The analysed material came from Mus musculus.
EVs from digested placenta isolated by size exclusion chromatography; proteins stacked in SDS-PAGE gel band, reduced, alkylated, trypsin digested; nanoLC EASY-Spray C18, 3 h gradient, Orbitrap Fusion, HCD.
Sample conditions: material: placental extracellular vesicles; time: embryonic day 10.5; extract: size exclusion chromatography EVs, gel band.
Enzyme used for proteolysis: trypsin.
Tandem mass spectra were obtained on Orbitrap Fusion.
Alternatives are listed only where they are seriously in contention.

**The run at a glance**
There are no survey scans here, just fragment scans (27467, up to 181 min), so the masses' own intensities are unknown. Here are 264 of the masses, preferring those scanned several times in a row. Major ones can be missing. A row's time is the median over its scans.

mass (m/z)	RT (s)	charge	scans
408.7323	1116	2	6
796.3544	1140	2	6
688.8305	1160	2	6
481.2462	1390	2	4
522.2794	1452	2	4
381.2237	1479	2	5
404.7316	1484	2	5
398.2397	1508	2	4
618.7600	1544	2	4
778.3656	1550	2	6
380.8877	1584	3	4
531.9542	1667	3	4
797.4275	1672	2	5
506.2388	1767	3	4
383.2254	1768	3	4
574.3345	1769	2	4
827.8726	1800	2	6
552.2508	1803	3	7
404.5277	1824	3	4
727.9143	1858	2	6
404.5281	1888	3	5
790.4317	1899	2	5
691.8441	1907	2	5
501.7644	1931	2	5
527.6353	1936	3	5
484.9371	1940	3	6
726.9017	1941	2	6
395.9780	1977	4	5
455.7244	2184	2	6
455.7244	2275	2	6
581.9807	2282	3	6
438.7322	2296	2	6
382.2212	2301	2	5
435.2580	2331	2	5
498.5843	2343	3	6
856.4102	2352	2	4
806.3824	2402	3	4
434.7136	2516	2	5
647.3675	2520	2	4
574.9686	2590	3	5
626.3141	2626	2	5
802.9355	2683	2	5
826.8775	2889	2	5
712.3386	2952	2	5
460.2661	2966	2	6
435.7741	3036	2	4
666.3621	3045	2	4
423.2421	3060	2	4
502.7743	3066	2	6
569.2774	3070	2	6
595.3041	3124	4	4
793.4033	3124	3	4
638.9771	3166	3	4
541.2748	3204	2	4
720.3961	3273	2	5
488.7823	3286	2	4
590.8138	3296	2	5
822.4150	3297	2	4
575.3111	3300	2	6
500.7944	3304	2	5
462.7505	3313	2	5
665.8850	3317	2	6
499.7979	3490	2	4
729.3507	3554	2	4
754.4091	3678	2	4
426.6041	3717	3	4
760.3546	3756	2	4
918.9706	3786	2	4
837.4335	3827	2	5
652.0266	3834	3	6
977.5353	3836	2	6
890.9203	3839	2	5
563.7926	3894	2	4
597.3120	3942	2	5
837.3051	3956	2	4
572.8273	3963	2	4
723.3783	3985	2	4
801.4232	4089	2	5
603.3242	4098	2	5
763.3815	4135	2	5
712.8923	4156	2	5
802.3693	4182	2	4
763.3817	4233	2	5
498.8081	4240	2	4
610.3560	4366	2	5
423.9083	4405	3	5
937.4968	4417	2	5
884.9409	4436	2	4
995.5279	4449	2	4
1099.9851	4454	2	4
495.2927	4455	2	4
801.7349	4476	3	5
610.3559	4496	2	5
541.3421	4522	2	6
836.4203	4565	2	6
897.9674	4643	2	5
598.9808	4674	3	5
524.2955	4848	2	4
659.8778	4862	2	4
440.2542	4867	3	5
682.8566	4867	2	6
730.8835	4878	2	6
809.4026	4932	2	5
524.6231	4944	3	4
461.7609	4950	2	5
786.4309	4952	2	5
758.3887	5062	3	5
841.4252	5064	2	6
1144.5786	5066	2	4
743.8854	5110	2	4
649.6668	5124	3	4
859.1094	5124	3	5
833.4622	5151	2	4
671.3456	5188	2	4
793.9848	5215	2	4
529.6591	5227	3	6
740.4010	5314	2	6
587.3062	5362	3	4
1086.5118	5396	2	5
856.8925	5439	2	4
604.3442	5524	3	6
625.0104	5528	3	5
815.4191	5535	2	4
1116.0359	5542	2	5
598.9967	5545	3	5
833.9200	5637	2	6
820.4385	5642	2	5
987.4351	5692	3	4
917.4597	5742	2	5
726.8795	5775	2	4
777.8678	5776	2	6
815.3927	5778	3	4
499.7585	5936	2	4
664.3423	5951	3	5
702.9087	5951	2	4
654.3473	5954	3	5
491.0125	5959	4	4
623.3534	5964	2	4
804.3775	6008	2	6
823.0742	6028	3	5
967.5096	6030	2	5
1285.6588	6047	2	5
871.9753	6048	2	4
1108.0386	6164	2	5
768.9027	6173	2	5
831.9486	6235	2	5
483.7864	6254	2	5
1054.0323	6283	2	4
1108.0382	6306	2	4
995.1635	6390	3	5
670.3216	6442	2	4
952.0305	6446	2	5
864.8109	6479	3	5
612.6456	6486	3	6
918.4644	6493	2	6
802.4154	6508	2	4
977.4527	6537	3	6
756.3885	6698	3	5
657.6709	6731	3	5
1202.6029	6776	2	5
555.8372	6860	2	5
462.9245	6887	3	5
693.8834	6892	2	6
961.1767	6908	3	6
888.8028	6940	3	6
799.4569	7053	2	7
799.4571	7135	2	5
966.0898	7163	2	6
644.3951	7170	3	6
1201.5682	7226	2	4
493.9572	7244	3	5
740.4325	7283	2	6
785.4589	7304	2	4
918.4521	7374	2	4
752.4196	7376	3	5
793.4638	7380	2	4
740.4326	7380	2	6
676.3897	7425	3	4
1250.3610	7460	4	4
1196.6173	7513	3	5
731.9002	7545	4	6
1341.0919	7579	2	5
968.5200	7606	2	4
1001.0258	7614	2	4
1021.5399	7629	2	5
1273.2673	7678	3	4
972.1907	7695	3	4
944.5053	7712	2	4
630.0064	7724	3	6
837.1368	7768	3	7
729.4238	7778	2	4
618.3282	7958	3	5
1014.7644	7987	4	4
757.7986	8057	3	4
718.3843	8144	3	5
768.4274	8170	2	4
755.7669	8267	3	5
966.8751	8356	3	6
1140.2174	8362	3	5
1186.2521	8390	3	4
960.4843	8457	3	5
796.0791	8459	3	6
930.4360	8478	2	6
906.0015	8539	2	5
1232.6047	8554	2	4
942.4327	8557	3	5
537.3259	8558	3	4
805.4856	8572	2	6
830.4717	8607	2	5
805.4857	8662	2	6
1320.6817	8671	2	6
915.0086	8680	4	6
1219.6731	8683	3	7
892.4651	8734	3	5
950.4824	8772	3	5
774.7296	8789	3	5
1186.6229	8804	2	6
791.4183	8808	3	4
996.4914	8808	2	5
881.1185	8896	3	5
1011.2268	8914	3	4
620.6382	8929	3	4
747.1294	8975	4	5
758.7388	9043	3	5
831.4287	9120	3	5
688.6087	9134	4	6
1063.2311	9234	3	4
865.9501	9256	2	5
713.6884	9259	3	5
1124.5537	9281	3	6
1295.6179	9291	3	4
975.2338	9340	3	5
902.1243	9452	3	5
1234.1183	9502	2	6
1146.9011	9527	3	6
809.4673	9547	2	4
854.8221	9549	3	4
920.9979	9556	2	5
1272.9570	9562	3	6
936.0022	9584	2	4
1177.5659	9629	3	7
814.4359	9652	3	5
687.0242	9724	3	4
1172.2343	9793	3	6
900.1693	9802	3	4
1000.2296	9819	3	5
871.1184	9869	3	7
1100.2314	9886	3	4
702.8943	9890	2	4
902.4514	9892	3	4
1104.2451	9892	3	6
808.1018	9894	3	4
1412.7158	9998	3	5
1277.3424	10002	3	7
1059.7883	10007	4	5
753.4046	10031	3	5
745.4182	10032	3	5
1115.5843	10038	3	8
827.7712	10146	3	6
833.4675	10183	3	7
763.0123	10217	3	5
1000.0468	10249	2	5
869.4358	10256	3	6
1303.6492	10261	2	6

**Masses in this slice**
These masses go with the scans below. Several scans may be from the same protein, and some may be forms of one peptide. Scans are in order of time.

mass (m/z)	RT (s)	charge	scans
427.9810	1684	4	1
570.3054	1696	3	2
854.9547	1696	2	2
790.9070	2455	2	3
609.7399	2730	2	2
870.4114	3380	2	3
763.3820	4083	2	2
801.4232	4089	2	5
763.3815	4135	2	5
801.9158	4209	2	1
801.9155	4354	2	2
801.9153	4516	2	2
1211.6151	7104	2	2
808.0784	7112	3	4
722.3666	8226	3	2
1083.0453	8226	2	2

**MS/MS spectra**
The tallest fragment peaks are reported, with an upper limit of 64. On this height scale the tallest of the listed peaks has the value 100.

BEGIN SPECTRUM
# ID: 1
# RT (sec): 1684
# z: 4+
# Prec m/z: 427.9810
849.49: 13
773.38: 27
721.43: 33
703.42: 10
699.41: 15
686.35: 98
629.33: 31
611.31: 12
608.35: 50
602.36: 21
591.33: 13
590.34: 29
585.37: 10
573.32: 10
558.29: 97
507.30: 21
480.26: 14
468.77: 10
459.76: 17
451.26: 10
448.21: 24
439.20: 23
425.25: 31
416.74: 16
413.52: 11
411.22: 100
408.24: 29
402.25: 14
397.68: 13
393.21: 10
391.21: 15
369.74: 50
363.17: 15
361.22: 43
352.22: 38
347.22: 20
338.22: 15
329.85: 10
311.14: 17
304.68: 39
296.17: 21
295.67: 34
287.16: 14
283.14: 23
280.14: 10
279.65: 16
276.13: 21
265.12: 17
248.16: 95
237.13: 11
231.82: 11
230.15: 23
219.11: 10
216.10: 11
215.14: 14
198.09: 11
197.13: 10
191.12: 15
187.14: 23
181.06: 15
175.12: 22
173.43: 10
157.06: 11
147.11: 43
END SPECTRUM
Plausible peptides:
* KAAHVTIQSSGAFYTK: 99%
Annotated peaks: [(411.22, "y3"), (686.35, "y6"), (558.29, "y4"), (248.16, "y2"), (608.35, "b6"), (361.22, "b7²⁺"), (147.11, "y1"), (304.68, "b6²⁺"), (352.22, "b7-H2O²⁺"), (295.67, "b6-H2O²⁺"), (721.43, "b7"), (425.25, "b8²⁺"), (629.33, "y5"), (590.34, "b6-H2O"), (408.24, "b4"), (773.38, "y7"), (230.15, "y2-H2O"), (283.14, "int FY-CO"), (187.14, "int TI-CO"), (439.20, "int GAFY"), (296.17, "b6-NH3²⁺"), (276.13, "int GAF"), (507.30, "b5"), (265.12, "int YT"), (311.14, "int FY"), (459.76, "b9-H2O²⁺"), (416.74, "b8-NH3²⁺"), (279.65, "y4²⁺"), (391.21, "b4-NH3"), (191.12, "int AF-CO"), (363.17, "int SGAF"), (215.14, "int TI"), (849.49, "b8"), (237.13, "int YT-CO"), (198.09, "int QS-H2O"), (216.10, "int QS"), (468.77, "b9²⁺"), (703.42, "b7-H2O"), (197.13, "int TI-H2O"), (280.14, "int AAH"), (393.21, "y3-H2O"), (219.11, "int AF")]

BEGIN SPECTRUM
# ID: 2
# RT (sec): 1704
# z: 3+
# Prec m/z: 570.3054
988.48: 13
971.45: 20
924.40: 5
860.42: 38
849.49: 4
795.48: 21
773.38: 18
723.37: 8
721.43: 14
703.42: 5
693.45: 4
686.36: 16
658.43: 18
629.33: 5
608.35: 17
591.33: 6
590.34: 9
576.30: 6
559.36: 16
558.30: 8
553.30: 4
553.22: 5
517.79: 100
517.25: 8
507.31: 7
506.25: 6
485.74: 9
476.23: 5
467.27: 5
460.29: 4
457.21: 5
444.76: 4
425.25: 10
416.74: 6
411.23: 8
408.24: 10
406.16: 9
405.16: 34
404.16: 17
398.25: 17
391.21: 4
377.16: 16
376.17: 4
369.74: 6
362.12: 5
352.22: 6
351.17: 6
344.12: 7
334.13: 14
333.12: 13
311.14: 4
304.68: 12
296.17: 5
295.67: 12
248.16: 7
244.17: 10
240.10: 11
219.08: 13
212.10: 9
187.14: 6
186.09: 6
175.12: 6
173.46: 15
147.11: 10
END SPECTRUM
Same neutral mass as scan 1, at another charge and at about the same time. Recurring here: that scan's b8²⁺, y1, y2, y3, y4, y5, y6 and y7.
Plausible peptides:
* KAAHVTIQSSGAFYTK: 99%
Annotated peaks: [(860.42, "y8"), (971.45, "y9-NH3"), (773.38, "y7"), (608.35, "b6"), (686.36, "y6"), (721.43, "b7"), (988.48, "y9"), (295.67, "b6-H2O²⁺"), (304.68, "b6²⁺"), (408.24, "b4"), (147.11, "y1"), (425.25, "b8²⁺"), (485.74, "y9-H2O²⁺"), (590.34, "b6-H2O"), (558.30, "y4"), (411.23, "y3"), (248.16, "y2"), (507.31, "b5"), (352.22, "b7-H2O²⁺"), (591.33, "b6-NH3"), (416.74, "b8-NH3²⁺"), (629.33, "y5"), (703.42, "b7-H2O"), (296.17, "b6-NH3²⁺"), (849.49, "b8"), (391.21, "b4-NH3"), (693.45, "a7")]

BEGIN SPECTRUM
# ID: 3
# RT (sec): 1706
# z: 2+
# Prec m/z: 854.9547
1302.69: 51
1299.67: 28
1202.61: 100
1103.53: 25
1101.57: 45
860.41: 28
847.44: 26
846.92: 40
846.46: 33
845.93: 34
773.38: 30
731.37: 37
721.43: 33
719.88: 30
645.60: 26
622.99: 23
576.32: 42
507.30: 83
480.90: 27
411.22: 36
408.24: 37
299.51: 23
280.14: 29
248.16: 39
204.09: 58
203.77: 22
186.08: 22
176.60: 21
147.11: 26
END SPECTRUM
Same neutral mass as scan 1, in a different charge state and at about the same time. Recurring here: scan 1's b4, b5, b7, y1, y2, y3 and y7.
Plausible peptides:
* KAAHVTIQSSGAFYTK: 99%
Annotated peaks: [(1202.61, "y11"), (507.30, "b5"), (1101.57, "y10"), (576.32, "b12²⁺"), (248.16, "y2"), (731.37, "b14²⁺"), (408.24, "b4"), (411.22, "y3"), (845.93, "precursor-H2O²⁺"), (846.46, "precursor-NH3²⁺"), (721.43, "b7"), (719.88, "y13²⁺"), (773.38, "y7"), (280.14, "int AAH"), (860.41, "y8"), (147.11, "y1")]

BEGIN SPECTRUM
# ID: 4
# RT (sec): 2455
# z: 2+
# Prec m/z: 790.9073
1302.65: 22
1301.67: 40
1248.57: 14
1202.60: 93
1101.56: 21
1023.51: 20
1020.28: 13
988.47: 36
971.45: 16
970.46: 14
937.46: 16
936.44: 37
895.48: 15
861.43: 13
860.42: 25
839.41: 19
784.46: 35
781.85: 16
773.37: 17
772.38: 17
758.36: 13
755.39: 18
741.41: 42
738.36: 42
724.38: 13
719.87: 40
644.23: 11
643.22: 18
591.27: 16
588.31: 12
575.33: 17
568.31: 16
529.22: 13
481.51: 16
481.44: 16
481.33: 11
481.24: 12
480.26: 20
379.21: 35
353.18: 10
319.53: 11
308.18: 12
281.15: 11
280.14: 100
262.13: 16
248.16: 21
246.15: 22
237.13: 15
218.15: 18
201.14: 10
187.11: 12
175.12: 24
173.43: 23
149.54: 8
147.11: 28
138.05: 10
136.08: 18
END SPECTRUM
Against scan 2, this peptide measures about 128.09 Da lighter. The peaks in common include that scan's y1, y2, y7, y8 and y9. Shifted by that mass: that scan's b4 to 280.14 (b3 here), b5 to 379.21 (b4 here), b6 to 480.26 (b5 here).
Plausible peptides:
* AAHVTIQSSGAFYTK: 99%
Annotated peaks: [(280.14, "b3"), (1202.60, "y11"), (1301.67, "y12"), (719.87, "y13²⁺"), (988.47, "y9"), (379.21, "b4"), (147.11, "y1"), (860.42, "y8"), (1101.56, "y10"), (248.16, "y2"), (1023.51, "b11"), (480.26, "b5"), (755.39, "y14²⁺"), (136.08, "imm. Y"), (773.37, "y7"), (575.33, "b6-H2O"), (971.45, "y9-NH3"), (262.13, "b3-H2O"), (237.13, "int HV"), (970.46, "y9-H2O"), (861.43, "y8 isotope"), (281.15, "b3 isotope")]

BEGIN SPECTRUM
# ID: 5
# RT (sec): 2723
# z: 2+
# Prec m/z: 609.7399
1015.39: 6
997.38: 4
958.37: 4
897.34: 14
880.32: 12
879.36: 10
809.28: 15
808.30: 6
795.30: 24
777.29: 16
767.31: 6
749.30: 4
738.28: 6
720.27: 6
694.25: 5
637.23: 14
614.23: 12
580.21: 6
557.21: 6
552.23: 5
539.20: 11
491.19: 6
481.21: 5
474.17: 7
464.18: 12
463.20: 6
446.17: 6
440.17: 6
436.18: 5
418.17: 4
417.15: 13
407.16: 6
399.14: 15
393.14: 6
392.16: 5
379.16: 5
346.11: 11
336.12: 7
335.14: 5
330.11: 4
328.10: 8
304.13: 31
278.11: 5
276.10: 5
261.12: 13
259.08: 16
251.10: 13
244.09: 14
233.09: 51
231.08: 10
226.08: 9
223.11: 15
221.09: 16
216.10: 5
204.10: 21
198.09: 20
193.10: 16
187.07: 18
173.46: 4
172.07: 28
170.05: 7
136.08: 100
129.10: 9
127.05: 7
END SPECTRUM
Plausible peptides:
* YSAPC[+58.0055]SAGYGNA: 90%
Annotated peaks: [(136.08, "imm. Y"), (233.09, "b2-H2O"), (304.13, "b3-H2O"), (172.07, "int GN"), (795.30, "b8"), (204.10, "y2"), (198.09, "int SAG-H2O"), (187.07, "y2-NH3"), (193.10, "int GY-CO"), (259.08, "int PC[+58.0055]"), (777.29, "b8-H2O"), (221.09, "int GY"), (223.11, "a2"), (244.09, "y3-NH3"), (897.34, "y9"), (637.23, "int PC[+58.0055]SAGY"), (417.15, "int SAPC[+58.0055]"), (261.12, "y3"), (251.10, "b2"), (464.18, "y5-NH3"), (880.32, "y9-NH3"), (346.11, "int PC[+58.0055]S"), (231.08, "int PC[+58.0055]-CO"), (328.10, "int PC[+58.0055]S-H2O"), (474.17, "int PC[+58.0055]SAG"), (1015.39, "b10"), (767.31, "a8"), (720.27, "b7-H2O"), (407.16, "y4-NH3"), (580.21, "b5"), (738.28, "b7"), (481.21, "y5"), (278.11, "int GYG"), (335.14, "int YGN"), (216.10, "int SAG"), (379.16, "int SAGY"), (392.16, "int GYGN"), (330.11, "int APC[+58.0055]"), (997.38, "b10-H2O"), (958.37, "b9")]

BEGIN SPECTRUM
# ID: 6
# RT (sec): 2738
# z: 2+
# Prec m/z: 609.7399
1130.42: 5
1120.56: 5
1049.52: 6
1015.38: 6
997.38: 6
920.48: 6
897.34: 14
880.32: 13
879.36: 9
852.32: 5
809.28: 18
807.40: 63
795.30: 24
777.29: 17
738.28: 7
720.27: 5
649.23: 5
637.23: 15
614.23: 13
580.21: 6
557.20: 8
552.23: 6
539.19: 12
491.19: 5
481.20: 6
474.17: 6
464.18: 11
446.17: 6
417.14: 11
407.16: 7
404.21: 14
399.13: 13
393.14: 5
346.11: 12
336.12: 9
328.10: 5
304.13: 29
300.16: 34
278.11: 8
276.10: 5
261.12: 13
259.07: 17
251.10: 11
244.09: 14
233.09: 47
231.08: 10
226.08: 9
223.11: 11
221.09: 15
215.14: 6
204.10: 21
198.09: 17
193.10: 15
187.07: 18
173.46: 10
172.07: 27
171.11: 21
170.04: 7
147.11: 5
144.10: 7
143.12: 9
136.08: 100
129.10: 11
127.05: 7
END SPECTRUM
The same precursor as scan 5 and at about the same time. Recurring here: scan 5's b5, b7, b8, b10, y2, y3, y5 and y9.
Plausible peptides:
* YSAPC[+58.0055]SAGYGNA: 90%
Annotated peaks: [(136.08, "imm. Y"), (233.09, "b2-H2O"), (304.13, "b3-H2O"), (172.07, "int GN"), (795.30, "b8"), (204.10, "y2"), (187.07, "y2-NH3"), (259.07, "int PC[+58.0055]"), (777.29, "b8-H2O"), (637.23, "int PC[+58.0055]SAGY"), (193.10, "int GY-CO"), (221.09, "int GY"), (244.09, "y3-NH3"), (897.34, "y9"), (880.32, "y9-NH3"), (261.12, "y3"), (346.11, "int PC[+58.0055]S"), (464.18, "y5-NH3"), (251.10, "b2"), (223.11, "a2"), (417.14, "int SAPC[+58.0055]"), (231.08, "int PC[+58.0055]-CO"), (278.11, "int GYG"), (407.16, "y4-NH3"), (738.28, "b7"), (474.17, "int PC[+58.0055]SAG"), (481.20, "y5"), (580.21, "b5"), (997.38, "b10-H2O"), (1015.38, "b10"), (328.10, "int PC[+58.0055]S-H2O"), (720.27, "b7-H2O"), (649.23, "b6-H2O")]

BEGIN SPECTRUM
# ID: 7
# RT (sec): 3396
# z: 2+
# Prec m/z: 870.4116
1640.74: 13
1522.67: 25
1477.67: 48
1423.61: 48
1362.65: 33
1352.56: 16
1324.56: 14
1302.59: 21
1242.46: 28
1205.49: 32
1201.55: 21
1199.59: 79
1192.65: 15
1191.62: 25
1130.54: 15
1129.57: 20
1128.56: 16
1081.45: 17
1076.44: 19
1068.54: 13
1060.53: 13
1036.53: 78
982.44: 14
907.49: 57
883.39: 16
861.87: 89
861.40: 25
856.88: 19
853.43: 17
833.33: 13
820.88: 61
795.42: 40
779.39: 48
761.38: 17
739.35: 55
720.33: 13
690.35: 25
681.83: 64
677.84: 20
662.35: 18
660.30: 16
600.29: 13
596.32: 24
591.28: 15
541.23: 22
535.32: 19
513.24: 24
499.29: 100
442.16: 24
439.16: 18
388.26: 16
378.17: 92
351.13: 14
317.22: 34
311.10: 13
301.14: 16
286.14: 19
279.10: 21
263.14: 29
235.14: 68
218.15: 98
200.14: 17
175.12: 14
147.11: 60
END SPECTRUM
Plausible peptides:
* VYDYYEKDEFAVAK: 99%
Annotated peaks: [(218.15, "y2"), (378.17, "b3"), (1199.59, "y10"), (1036.53, "y9"), (235.14, "a2"), (681.83, "y11²⁺"), (820.88, "y13²⁺"), (147.11, "y1"), (907.49, "y8"), (739.35, "y12²⁺"), (779.39, "y7"), (1477.67, "y12"), (1423.61, "b11"), (317.22, "y3"), (1362.65, "y11"), (1205.49, "b9"), (263.14, "b2"), (861.40, "precursor-H2O²⁺"), (1522.67, "b12"), (442.16, "int YDY"), (513.24, "a4"), (541.23, "b4"), (279.10, "int YD"), (1076.44, "b8"), (535.32, "y5"), (761.38, "y7-H2O"), (200.14, "y2-H2O"), (388.26, "y4"), (1352.56, "b10"), (591.28, "y10-H2O²⁺"), (1324.56, "a10"), (600.29, "y10²⁺"), (833.33, "b6"), (1640.74, "y13")]

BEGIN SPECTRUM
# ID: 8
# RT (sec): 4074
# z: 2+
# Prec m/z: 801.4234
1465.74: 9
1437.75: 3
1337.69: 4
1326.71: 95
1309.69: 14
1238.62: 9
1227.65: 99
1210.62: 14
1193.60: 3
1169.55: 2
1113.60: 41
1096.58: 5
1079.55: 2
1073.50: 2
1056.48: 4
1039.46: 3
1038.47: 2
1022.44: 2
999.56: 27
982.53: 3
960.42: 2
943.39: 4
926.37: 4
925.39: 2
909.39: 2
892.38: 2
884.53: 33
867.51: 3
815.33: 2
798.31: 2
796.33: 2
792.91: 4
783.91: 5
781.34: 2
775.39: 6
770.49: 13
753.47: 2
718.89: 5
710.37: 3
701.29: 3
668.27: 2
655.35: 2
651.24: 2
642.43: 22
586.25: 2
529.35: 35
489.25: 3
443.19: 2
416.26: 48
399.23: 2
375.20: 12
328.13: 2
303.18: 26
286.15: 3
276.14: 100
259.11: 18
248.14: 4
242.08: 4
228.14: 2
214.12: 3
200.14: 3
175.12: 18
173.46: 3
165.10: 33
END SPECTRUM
Plausible peptides:
* FQVNNDNQLLLQR: 99%
Annotated peaks: [(276.14, "b2"), (1227.65, "y10"), (1326.71, "y11"), (416.26, "y3"), (1113.60, "y9"), (529.35, "y4"), (884.53, "y7"), (999.56, "y8"), (303.18, "y2"), (642.43, "y5"), (175.12, "y1"), (259.11, "b2-NH3"), (1210.62, "y10-NH3"), (1309.69, "y11-NH3"), (770.49, "y6"), (375.20, "b3"), (718.89, "y12-H2O²⁺"), (1096.58, "y9-NH3"), (1056.48, "b9-NH3"), (943.39, "b8-NH3"), (248.14, "a2"), (792.91, "precursor-NH3²⁺"), (701.29, "b6-NH3"), (1437.75, "y12-NH3"), (214.12, "int VN"), (867.51, "y7-NH3"), (286.15, "y2-NH3"), (489.25, "b4"), (982.53, "y8-NH3"), (200.14, "int QV-CO"), (753.47, "y6-NH3"), (815.33, "b7-NH3"), (228.14, "int QV"), (443.19, "int VNND"), (960.42, "b8"), (655.35, "y11-NH3²⁺"), (1073.50, "b9"), (399.23, "y3-NH3"), (1169.55, "b10-NH3")]

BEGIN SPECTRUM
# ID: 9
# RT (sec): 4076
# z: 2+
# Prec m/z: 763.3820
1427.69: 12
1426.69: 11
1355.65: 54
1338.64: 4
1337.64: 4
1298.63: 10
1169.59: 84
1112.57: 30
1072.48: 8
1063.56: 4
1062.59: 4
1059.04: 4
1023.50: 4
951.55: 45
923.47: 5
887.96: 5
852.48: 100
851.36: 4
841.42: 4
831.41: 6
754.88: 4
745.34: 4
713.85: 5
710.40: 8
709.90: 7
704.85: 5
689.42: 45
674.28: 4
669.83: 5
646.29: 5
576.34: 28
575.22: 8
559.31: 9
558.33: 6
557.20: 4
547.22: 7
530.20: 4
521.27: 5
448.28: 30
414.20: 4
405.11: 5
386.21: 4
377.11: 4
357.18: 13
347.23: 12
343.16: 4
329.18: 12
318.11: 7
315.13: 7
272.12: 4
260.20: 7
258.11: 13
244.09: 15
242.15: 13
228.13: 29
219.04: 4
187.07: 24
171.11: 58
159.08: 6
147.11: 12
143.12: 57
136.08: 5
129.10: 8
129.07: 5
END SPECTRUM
Plausible peptides:
* VAGEGC[+58.0055]VYLQTSLK: 90%
Annotated peaks: [(852.48, "y7"), (1169.59, "y10"), (171.11, "b2"), (143.12, "a2"), (1355.65, "y12"), (951.55, "y8"), (689.42, "y6"), (1112.57, "y9"), (448.28, "y4"), (228.13, "b3"), (576.34, "y5"), (187.07, "int GE"), (244.09, "int GEG"), (357.18, "b4"), (242.15, "int LQ"), (258.11, "int AGE"), (1427.69, "y13 isotope"), (347.23, "y3"), (329.18, "a4"), (147.11, "y1"), (1426.69, "y13"), (1298.63, "y11"), (559.31, "y5-NH3"), (575.22, "b6"), (129.10, "y1-H2O"), (318.11, "int GC[+58.0055]V"), (315.13, "int AGEG"), (260.20, "y2"), (547.22, "a6"), (159.08, "int GE-CO"), (558.33, "y5-H2O"), (405.11, "int GEGC[+58.0055]"), (136.08, "imm. Y"), (646.29, "a7"), (704.85, "y13-H2O²⁺"), (129.07, "int AG"), (713.85, "y13²⁺"), (1338.64, "y12-NH3"), (414.20, "b5"), (557.20, "b6-H2O"), (219.04, "int GC[+58.0055]"), (674.28, "b7"), (1337.64, "y12-H2O"), (386.21, "a5")]

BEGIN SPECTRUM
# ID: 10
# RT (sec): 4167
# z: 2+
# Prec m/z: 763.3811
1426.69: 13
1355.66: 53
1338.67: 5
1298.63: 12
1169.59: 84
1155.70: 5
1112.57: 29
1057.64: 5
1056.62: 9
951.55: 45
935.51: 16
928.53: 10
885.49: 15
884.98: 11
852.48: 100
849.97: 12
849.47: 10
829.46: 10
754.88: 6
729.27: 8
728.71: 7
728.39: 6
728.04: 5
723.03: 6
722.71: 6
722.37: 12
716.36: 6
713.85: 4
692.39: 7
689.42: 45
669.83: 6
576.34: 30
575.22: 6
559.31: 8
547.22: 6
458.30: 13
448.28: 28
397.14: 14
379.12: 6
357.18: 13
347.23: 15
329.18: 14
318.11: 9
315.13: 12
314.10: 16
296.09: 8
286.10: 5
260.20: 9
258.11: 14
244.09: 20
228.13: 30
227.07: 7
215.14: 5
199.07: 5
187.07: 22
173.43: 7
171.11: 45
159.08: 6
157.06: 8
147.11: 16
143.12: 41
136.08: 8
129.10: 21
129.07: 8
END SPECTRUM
Same precursor as scan 9, but 2 min later. Recurring here: that scan's y7, y8, y9, y10, y11, y12, y13 and y13²⁺.
Plausible peptides:
* VAGEGC[+58.0055]VYLQTSLK: 90%
Annotated peaks: [(852.48, "y7"), (1169.59, "y10"), (1355.66, "y12"), (171.11, "b2"), (689.42, "y6"), (951.55, "y8"), (143.12, "a2"), (228.13, "b3"), (576.34, "y5"), (1112.57, "y9"), (448.28, "y4"), (187.07, "int GE"), (129.10, "y1-H2O"), (244.09, "int GEG"), (147.11, "y1"), (347.23, "y3"), (258.11, "int AGE"), (329.18, "a4"), (1426.69, "y13"), (357.18, "b4"), (315.13, "int AGEG"), (1298.63, "y11"), (318.11, "int GC[+58.0055]V"), (260.20, "y2"), (559.31, "y5-NH3"), (129.07, "int AG"), (136.08, "imm. Y"), (159.08, "int GE-CO"), (547.22, "a6"), (575.22, "b6"), (754.88, "precursor-NH3²⁺"), (713.85, "y13²⁺")]

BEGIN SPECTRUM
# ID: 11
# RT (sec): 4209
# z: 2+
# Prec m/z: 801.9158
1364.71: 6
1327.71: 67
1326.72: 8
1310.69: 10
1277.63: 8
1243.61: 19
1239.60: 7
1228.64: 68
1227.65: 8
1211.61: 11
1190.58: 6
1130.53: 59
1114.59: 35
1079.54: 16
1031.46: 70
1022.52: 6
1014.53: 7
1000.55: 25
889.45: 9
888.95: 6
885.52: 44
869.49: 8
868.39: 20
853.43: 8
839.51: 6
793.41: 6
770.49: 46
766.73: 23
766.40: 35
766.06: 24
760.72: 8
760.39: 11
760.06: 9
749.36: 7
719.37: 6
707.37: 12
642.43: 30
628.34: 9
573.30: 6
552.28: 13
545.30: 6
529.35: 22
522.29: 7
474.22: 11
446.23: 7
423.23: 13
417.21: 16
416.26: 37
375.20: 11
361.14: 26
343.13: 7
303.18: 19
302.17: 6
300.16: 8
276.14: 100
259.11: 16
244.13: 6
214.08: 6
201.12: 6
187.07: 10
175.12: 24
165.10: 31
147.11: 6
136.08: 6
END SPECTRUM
Compared with scan 8, this peptide measures about 0.98 Da heavier. Recurring here: that scan's b2, b3, y1, y2, y3, y4, y5 and y6. Shifted by that mass: that scan's y7 to 885.52, y8 to 1000.55, y9 to 1114.59, y10 to 1228.64, y11 to 1327.71.
Plausible peptides:
* FQVNNDN[Deamidated]QLLLQR: 98%
Annotated peaks: [(276.14, "b2"), (1228.64, "y10"), (1327.71, "y11"), (770.49, "y6"), (885.52, "y7"), (416.26, "y3"), (1114.59, "y9"), (642.43, "y5"), (1000.55, "y8"), (175.12, "y1"), (529.35, "y4"), (303.18, "y2"), (259.11, "b2-NH3"), (1211.61, "y10-NH3"), (375.20, "b3"), (1310.69, "y11-NH3"), (793.41, "precursor-NH3²⁺"), (719.37, "y12-H2O²⁺")]

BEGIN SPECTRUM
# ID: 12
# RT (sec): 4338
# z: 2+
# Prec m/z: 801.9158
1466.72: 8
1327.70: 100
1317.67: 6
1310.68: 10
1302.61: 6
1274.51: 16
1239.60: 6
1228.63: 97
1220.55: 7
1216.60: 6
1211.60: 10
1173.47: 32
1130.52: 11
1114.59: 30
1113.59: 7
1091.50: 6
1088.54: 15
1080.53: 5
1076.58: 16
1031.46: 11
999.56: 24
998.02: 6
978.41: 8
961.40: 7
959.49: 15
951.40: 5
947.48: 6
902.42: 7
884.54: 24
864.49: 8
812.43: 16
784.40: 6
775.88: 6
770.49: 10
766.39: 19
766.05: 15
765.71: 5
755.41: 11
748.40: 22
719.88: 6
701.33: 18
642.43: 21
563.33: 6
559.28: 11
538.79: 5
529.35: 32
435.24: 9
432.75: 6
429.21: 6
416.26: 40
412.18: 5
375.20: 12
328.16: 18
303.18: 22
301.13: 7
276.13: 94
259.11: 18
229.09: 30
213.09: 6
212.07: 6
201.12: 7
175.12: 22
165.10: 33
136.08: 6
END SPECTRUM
The same precursor as scan 11, but 2 min later. A modification may sit on another residue here, which would move the fragments between the two sites. Shared peaks include that scan's y2, y3, y4, y5, y6, y9, y10 and y11.
Plausible peptides:
* FQVNN[Deamidated]DNQLLLQR: 85%
* FQVN[Deamidated]NDNQLLLQR: 10%
Annotated peaks (best match): [(1327.70, "y11"), (1228.63, "y10"), (276.13, "b2"), (416.26, "y3"), (529.35, "y4"), (1114.59, "y9"), (999.56, "y8"), (884.54, "y7"), (303.18, "y2"), (175.12, "y1"), (642.43, "y5"), (259.11, "b2-NH3"), (375.20, "b3"), (1211.60, "y10-NH3"), (1310.68, "y11-NH3"), (770.49, "y6"), (961.40, "b8")]

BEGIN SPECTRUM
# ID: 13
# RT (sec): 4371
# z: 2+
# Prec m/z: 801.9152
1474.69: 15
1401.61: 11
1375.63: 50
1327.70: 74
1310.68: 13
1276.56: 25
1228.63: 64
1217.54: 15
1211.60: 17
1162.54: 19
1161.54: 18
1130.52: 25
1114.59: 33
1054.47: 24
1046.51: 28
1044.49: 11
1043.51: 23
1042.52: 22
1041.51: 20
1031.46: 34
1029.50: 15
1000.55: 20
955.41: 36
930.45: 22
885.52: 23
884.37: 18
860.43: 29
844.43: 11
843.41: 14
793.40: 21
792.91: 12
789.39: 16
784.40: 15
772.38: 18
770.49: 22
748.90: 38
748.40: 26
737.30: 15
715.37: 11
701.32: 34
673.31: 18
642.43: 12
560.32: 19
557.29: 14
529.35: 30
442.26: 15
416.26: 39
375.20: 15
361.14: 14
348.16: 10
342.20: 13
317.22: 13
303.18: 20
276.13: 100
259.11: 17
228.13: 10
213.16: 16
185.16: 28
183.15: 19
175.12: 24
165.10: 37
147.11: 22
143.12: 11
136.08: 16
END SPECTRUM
Same precursor as scan 11, but 3 min later. Recurring here: that scan's y4, y5, y6, y7, y8, y9, y10 and y11.
Plausible peptides:
* FQVNNDN[Deamidated]QLLLQR: 98%
Annotated peaks: [(276.13, "b2"), (1327.70, "y11"), (1228.63, "y10"), (416.26, "y3"), (1114.59, "y9"), (529.35, "y4"), (175.12, "y1"), (885.52, "y7"), (770.49, "y6"), (793.40, "precursor-NH3²⁺"), (303.18, "y2"), (1000.55, "y8"), (259.11, "b2-NH3"), (1211.60, "y10-NH3"), (375.20, "b3"), (1310.68, "y11-NH3"), (642.43, "y5"), (792.91, "precursor-H2O²⁺")]

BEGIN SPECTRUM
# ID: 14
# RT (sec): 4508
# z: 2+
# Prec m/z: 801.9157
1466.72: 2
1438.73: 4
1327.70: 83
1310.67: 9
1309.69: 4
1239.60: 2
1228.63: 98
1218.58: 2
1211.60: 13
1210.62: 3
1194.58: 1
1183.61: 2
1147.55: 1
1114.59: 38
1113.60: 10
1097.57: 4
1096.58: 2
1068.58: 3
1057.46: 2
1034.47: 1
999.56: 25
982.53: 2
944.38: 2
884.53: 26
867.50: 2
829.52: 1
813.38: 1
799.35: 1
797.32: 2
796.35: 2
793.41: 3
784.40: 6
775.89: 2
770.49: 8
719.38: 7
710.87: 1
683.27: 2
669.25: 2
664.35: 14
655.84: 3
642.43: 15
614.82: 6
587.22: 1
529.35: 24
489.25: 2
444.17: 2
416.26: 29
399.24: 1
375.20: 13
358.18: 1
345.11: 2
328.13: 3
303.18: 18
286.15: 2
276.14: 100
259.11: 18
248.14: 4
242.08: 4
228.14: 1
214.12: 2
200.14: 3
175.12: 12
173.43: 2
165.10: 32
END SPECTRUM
The same precursor as scan 11, but 5 min later. A modification may sit on another residue here, which would move the fragments between the two sites. Recurring here: that scan's y2, y3, y4, y5, y6, y9, y10 and y11.
Plausible peptides:
* FQVNN[Deamidated]DNQLLLQR: 95%
Annotated peaks: [(276.14, "b2"), (1228.63, "y10"), (1327.70, "y11"), (1114.59, "y9"), (416.26, "y3"), (884.53, "y7"), (999.56, "y8"), (529.35, "y4"), (303.18, "y2"), (259.11, "b2-NH3"), (642.43, "y5"), (664.35, "y11²⁺"), (1211.60, "y10-NH3"), (375.20, "b3"), (175.12, "y1"), (1310.67, "y11-NH3"), (770.49, "y6"), (719.38, "y12-H2O²⁺"), (614.82, "y10²⁺"), (1438.73, "y12-NH3"), (248.14, "a2"), (1309.69, "y11-H2O"), (1097.57, "y9-NH3"), (1210.62, "y10-H2O"), (655.84, "y11-NH3²⁺"), (200.14, "int QV-CO"), (793.41, "precursor-NH3²⁺"), (1096.58, "y9-H2O"), (867.50, "y7-NH3"), (444.17, "int VNN[Deamidated]D"), (286.15, "y2-NH3"), (1057.46, "b9-NH3"), (489.25, "b4"), (345.11, "int NN[Deamidated]D"), (214.12, "int VN"), (944.38, "b8-NH3"), (982.53, "y8-NH3"), (399.24, "y3-NH3"), (228.14, "int QV"), (358.18, "b3-NH3")]

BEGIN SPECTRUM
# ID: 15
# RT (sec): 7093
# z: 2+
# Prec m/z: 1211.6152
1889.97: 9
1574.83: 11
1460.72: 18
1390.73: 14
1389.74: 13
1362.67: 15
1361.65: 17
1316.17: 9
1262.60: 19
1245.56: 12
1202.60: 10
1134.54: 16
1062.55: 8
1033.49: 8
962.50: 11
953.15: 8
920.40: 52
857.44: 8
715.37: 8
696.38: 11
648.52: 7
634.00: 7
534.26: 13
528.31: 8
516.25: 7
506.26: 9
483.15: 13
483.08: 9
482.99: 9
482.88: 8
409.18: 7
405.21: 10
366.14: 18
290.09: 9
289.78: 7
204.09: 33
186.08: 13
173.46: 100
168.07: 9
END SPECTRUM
Plausible peptides:
* EKEFPFALVVQTLPGTC[+58.0055]EDLK: 90%
Annotated peaks: [(920.40, "y8"), (1262.60, "y11"), (1460.72, "y13"), (1361.65, "y12"), (1134.54, "y10"), (1362.67, "y12 isotope"), (1390.73, "b12 isotope"), (534.26, "b4"), (1389.74, "b12"), (1245.56, "y11-NH3"), (962.50, "b8"), (1202.60, "precursor-H2O²⁺"), (405.21, "int KEF"), (506.26, "a4"), (1033.49, "y9"), (528.31, "int PFALV"), (516.25, "b4-H2O")]

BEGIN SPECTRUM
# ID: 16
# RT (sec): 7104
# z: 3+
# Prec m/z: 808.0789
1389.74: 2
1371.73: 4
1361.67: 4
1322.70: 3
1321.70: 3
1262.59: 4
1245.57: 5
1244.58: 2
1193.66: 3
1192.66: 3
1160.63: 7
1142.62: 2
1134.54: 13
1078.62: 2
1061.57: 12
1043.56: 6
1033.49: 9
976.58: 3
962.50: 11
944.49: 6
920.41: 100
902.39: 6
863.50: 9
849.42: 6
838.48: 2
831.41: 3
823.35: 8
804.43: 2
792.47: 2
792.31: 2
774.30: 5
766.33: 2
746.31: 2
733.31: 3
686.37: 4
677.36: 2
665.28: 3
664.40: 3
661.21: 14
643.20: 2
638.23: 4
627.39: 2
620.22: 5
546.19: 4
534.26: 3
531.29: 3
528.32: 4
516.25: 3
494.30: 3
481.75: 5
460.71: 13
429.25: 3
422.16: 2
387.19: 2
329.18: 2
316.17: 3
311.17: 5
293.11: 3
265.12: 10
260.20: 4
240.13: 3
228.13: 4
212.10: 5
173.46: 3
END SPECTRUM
The same neutral mass as scan 15, in a different charge state and at about the same time. Shared peaks include that scan's b4, b8, b12, y8, y9, y10, y11 and y12.
Plausible peptides:
* EKEFPFALVVQTLPGTC[+58.0055]EDLK: 90%
Annotated peaks: [(920.41, "y8"), (661.21, "int PGTC[+58.0055]ED"), (1134.54, "y10"), (460.71, "y8²⁺"), (1061.57, "b9"), (962.50, "b8"), (1033.49, "y9"), (823.35, "y7"), (1160.63, "b10"), (1043.56, "b9-H2O"), (902.39, "y8-H2O"), (944.49, "b8-H2O"), (849.42, "b7"), (1245.57, "y11-NH3"), (481.75, "b8²⁺"), (311.17, "int VQT-H2O"), (1361.67, "y12"), (228.13, "int VQ"), (528.32, "int PFALV"), (260.20, "y2"), (686.37, "b12-H2O²⁺"), (1371.73, "b12-H2O"), (546.19, "int PGTC[+58.0055]E"), (1262.59, "y11"), (429.25, "int PFAL"), (531.29, "b9²⁺"), (316.17, "int PFA"), (516.25, "b4-H2O"), (240.13, "b2-H2O"), (831.41, "b7-H2O"), (534.26, "b4"), (665.28, "y5"), (766.33, "y6"), (1389.74, "b12"), (627.39, "int PFALVV"), (1142.62, "b10-H2O"), (387.19, "b3"), (329.18, "int VQT"), (1244.58, "y11-H2O")]

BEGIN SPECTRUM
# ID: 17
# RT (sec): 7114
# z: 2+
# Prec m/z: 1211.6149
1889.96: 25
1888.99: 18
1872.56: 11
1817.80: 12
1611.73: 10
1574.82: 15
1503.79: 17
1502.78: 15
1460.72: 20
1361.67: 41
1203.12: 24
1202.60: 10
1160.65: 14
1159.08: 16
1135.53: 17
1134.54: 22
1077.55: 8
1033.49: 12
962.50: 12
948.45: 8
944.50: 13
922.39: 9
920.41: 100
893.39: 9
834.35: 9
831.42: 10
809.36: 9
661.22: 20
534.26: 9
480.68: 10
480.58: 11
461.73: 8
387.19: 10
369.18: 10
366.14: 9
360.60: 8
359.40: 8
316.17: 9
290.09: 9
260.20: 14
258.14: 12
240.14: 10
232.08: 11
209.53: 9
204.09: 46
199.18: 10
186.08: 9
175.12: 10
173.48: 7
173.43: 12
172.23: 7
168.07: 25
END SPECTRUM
The same neutral mass as scan 16, in a different charge state and at about the same time. Recurring here: scan 16's b4, b8, b10, y2, y8, y9, y10 and y12.
Plausible peptides:
* EKEFPFALVVQTLPGTC[+58.0055]EDLK: 90%
Annotated peaks: [(920.41, "y8"), (1361.67, "y12"), (1203.12, "precursor-NH3²⁺"), (1134.54, "y10"), (1460.72, "y13"), (661.22, "int PGTC[+58.0055]ED"), (1888.99, "y17"), (1160.65, "b10"), (260.20, "y2"), (944.50, "b8-H2O"), (1033.49, "y9"), (258.14, "b2"), (962.50, "b8"), (369.18, "b3-H2O"), (240.14, "b2-H2O"), (831.42, "b7-H2O"), (1202.60, "precursor-H2O²⁺"), (387.19, "b3"), (316.17, "int PFA"), (534.26, "b4")]

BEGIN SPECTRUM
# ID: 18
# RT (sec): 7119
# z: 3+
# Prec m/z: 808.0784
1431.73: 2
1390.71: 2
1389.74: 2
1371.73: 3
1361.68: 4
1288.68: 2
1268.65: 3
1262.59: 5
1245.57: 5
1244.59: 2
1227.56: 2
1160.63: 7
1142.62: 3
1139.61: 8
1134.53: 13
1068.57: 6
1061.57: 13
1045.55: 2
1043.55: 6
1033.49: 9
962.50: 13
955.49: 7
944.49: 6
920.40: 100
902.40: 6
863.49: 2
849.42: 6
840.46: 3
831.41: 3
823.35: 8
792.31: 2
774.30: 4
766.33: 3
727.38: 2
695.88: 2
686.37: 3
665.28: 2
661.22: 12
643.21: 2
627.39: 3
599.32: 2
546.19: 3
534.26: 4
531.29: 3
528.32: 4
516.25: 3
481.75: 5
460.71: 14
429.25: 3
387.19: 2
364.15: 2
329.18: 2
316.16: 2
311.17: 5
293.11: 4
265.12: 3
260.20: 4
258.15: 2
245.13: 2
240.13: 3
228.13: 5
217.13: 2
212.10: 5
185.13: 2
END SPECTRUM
Same precursor as scan 16 and at about the same time. Recurring here: that scan's y6, y7, y8, y8²⁺, y9, y10, y11 and y12.
Plausible peptides:
* EKEFPFALVVQTLPGTC[+58.0055]EDLK: 90%
Annotated peaks: [(920.40, "y8"), (460.71, "y8²⁺"), (1134.53, "y10"), (1061.57, "b9"), (962.50, "b8"), (661.22, "int PGTC[+58.0055]ED"), (1033.49, "y9"), (823.35, "y7"), (1160.63, "b10"), (849.42, "b7"), (902.40, "y8-H2O"), (944.49, "b8-H2O"), (1043.55, "b9-H2O"), (311.17, "int VQT-H2O"), (481.75, "b8²⁺"), (1262.59, "y11"), (1245.57, "y11-NH3"), (228.13, "int VQ"), (260.20, "y2"), (528.32, "int PFALV"), (1361.68, "y12"), (534.26, "b4"), (240.13, "b2-H2O"), (531.29, "b9²⁺"), (546.19, "int PGTC[+58.0055]E"), (766.33, "y6"), (429.25, "int PFAL"), (686.37, "b12-H2O²⁺"), (516.25, "b4-H2O"), (627.39, "int PFALVV"), (1371.73, "b12-H2O"), (831.41, "b7-H2O"), (1142.62, "b10-H2O"), (316.16, "int PFA"), (387.19, "b3"), (665.28, "y5"), (1389.74, "b12"), (329.18, "int VQT"), (245.13, "int FP"), (217.13, "int FP-CO"), (1244.59, "y11-H2O"), (258.15, "b2"), (185.13, "int AL")]

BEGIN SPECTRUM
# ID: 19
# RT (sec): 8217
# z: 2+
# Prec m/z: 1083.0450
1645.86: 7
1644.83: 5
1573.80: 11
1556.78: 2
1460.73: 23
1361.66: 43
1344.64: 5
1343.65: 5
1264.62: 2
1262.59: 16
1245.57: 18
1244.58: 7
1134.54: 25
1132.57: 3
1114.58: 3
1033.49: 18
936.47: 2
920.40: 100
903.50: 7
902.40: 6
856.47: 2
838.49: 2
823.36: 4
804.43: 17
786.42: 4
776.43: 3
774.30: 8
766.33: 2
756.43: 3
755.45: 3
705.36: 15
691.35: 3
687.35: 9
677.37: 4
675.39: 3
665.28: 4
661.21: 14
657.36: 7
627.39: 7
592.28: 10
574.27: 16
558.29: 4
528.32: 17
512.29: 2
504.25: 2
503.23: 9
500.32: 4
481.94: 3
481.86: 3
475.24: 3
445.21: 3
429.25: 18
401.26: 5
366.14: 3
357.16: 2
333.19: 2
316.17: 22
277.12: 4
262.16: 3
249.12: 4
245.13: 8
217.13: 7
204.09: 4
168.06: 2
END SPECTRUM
Relative to scan 18, the neutral mass is about 257.14 Da lighter. The peaks in common include that scan's y5, y6, y7, y8, y9, y10, y11 and y12. Moved by the same mass: scan 18's b4 to 277.12 (b2 here), b7 to 592.28 (b5 here), b8 to 705.36 (b6 here), b9 to 804.43 (b7 here), b10 to 903.50 (b8 here).
Plausible peptides:
* EFPFALVVQTLPGTC[+58.0055]EDLK: 90%
Annotated peaks: [(920.40, "y8"), (1361.66, "y12"), (1134.54, "y10"), (1460.73, "y13"), (316.17, "int PFA"), (1245.57, "y11-NH3"), (429.25, "int PFAL"), (1033.49, "y9"), (528.32, "int PFALV"), (804.43, "b7"), (574.27, "b5-H2O"), (1262.59, "y11"), (705.36, "b6"), (661.21, "int PGTC[+58.0055]ED"), (1573.80, "y14"), (592.28, "b5"), (687.35, "b6-H2O"), (503.23, "b4-H2O"), (245.13, "int FP"), (217.13, "int FP-CO"), (627.39, "int PFALVV"), (903.50, "b8"), (1244.58, "y11-H2O"), (902.40, "y8-H2O"), (1343.65, "y12-H2O"), (1344.64, "y12-NH3"), (786.42, "b7-H2O"), (249.12, "a2"), (823.36, "y7"), (665.28, "y5"), (677.37, "a6"), (277.12, "b2"), (1114.58, "b10-H2O"), (776.43, "a7"), (936.47, "y17-NH3²⁺"), (766.33, "y6"), (1556.78, "y14-NH3")]

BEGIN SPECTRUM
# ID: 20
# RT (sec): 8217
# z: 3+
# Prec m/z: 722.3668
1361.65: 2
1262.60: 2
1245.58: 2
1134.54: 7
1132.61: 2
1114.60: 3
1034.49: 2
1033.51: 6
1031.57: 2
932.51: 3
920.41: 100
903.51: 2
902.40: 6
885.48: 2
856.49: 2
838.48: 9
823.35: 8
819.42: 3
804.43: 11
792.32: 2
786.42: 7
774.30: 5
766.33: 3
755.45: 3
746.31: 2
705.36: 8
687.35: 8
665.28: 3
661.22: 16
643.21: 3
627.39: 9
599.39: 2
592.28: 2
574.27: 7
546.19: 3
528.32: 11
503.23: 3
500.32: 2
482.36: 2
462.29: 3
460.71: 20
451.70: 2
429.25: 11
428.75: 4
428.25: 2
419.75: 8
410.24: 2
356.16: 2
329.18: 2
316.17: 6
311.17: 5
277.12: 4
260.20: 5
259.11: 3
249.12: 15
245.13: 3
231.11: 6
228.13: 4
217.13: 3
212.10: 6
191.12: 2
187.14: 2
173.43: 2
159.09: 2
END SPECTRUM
Same neutral mass as scan 19, in a different charge state and at about the same time. Shared peaks include that scan's b8, y5, y6, y7, y8, y10, y11 and y12.
Plausible peptides:
* EFPFALVVQTLPGTC[+58.0055]EDLK: 90%
Annotated peaks: [(920.41, "y8"), (460.71, "y8²⁺"), (661.22, "int PGTC[+58.0055]ED"), (249.12, "a2"), (528.32, "int PFALV"), (429.25, "int PFAL"), (804.43, "b7"), (627.39, "int PFALVV"), (687.35, "b6-H2O"), (823.35, "y7"), (705.36, "b6"), (786.42, "b7-H2O"), (574.27, "b5-H2O"), (1134.54, "y10"), (316.17, "int PFA"), (902.40, "y8-H2O"), (260.20, "y2"), (311.17, "int VQT-H2O"), (277.12, "b2"), (228.13, "int VQ"), (1114.60, "b10-H2O"), (766.33, "y6"), (546.19, "int PGTC[+58.0055]E"), (503.23, "b4-H2O"), (217.13, "int FP-CO"), (665.28, "y5"), (245.13, "int FP"), (259.11, "b2-H2O"), (356.16, "b3-H2O"), (1245.58, "y11-NH3"), (903.51, "b8"), (1031.57, "b9"), (451.70, "y8-H2O²⁺"), (1361.65, "y12"), (1132.61, "b10"), (885.48, "b8-H2O"), (592.28, "b5"), (1262.60, "y11"), (329.18, "int VQT"), (428.25, "int VVQT")]

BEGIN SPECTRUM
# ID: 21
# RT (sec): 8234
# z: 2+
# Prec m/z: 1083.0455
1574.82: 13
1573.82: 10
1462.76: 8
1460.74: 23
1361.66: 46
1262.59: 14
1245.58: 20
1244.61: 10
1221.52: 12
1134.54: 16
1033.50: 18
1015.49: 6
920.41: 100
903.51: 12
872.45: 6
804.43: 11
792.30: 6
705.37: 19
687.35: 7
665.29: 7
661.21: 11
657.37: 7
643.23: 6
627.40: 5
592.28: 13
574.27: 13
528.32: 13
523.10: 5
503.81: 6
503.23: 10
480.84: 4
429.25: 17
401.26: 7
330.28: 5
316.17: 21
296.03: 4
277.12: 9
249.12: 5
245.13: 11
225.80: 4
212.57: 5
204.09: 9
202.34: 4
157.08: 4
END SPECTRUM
The same precursor as scan 19 and at about the same time. Shared peaks include that scan's y5, y8, y9, y10, y11, y12, y13 and y14.
Plausible peptides:
* EFPFALVVQTLPGTC[+58.0055]EDLK: 90%
Annotated peaks: [(920.41, "y8"), (1361.66, "y12"), (1460.74, "y13"), (316.17, "int PFA"), (1245.58, "y11-NH3"), (705.37, "b6"), (1033.50, "y9"), (429.25, "int PFAL"), (1134.54, "y10"), (1262.59, "y11"), (574.27, "b5-H2O"), (528.32, "int PFALV"), (1574.82, "y14 isotope"), (592.28, "b5"), (903.51, "b8"), (804.43, "b7"), (245.13, "int FP"), (661.21, "int PGTC[+58.0055]ED"), (503.23, "b4-H2O"), (1573.82, "y14"), (277.12, "b2"), (687.35, "b6-H2O"), (665.29, "y5"), (1015.49, "y9-H2O"), (627.40, "int PFALVV"), (249.12, "a2")]

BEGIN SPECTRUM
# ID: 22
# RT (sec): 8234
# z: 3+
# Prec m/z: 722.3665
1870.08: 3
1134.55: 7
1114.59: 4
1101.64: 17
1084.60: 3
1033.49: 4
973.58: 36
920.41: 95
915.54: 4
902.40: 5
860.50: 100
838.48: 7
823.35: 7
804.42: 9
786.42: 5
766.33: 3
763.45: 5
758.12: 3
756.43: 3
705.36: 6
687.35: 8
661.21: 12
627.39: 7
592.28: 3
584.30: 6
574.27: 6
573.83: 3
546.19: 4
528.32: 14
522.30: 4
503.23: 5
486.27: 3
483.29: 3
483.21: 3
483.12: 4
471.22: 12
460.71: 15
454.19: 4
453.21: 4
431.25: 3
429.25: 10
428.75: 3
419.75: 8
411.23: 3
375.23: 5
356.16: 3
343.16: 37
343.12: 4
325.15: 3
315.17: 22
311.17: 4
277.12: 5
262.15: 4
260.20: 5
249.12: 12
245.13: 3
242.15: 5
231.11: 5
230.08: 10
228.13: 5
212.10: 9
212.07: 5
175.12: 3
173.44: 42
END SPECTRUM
Same precursor as scan 20 and at about the same time. Shared peaks include scan 20's b6, b7, y2, y6, y7, y8, y8²⁺ and y10.
Plausible peptides:
* EFPFALVVQTLPGTC[+58.0055]EDLK: 90%
Annotated peaks: [(920.41, "y8"), (460.71, "y8²⁺"), (528.32, "int PFALV"), (249.12, "a2"), (661.21, "int PGTC[+58.0055]ED"), (429.25, "int PFAL"), (804.42, "b7"), (687.35, "b6-H2O"), (823.35, "y7"), (1134.55, "y10"), (627.39, "int PFALVV"), (705.36, "b6"), (574.27, "b5-H2O"), (902.40, "y8-H2O"), (260.20, "y2"), (277.12, "b2"), (375.23, "y3"), (503.23, "b4-H2O"), (786.42, "b7-H2O"), (1114.59, "b10-H2O"), (546.19, "int PGTC[+58.0055]E"), (1033.49, "y9"), (592.28, "b5"), (766.33, "y6"), (356.16, "b3-H2O")]

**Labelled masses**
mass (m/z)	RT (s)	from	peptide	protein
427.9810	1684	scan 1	KAAHVTIQSSGAFYTK	A2m
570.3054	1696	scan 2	KAAHVTIQSSGAFYTK	A2m
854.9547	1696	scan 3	KAAHVTIQSSGAFYTK	A2m
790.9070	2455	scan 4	AAHVTIQSSGAFYTK	A2m
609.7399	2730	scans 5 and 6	YSAPC[+58.0055]SAGYGNA	A2m
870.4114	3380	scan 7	VYDYYEKDEFAVAK	A2m
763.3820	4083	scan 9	VAGEGC[+58.0055]VYLQTSLK	A2m
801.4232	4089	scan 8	FQVNNDNQLLLQR	A2m
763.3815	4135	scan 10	VAGEGC[+58.0055]VYLQTSLK	A2m
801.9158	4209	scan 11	FQVNNDN[Deamidated]QLLLQR	A2m
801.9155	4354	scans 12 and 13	FQVNNDN[Deamidated]QLLLQR	A2m
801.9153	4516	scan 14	FQVNN[Deamidated]DNQLLLQR	A2m
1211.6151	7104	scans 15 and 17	EKEFPFALVVQTLPGTC[+58.0055]EDLK	A2m
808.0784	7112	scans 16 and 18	EKEFPFALVVQTLPGTC[+58.0055]EDLK	A2m
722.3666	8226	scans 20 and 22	EFPFALVVQTLPGTC[+58.0055]EDLK	A2m
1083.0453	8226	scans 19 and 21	EFPFALVVQTLPGTC[+58.0055]EDLK	A2m

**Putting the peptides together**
- Scans 1, 2, 3, 4, 5, 6, 7, 8, 9, 10, 11, 12, 13, 14, 15, 16, 17, 18, 19, 20, 21 and 22: 8 peptides of Alpha-2-macroglobulin-P (A2m, Q6GQT1). These scans cover residues 1274-1302, 1316-1329, 1336-1356 and 1449-1474 of its 1474 residues.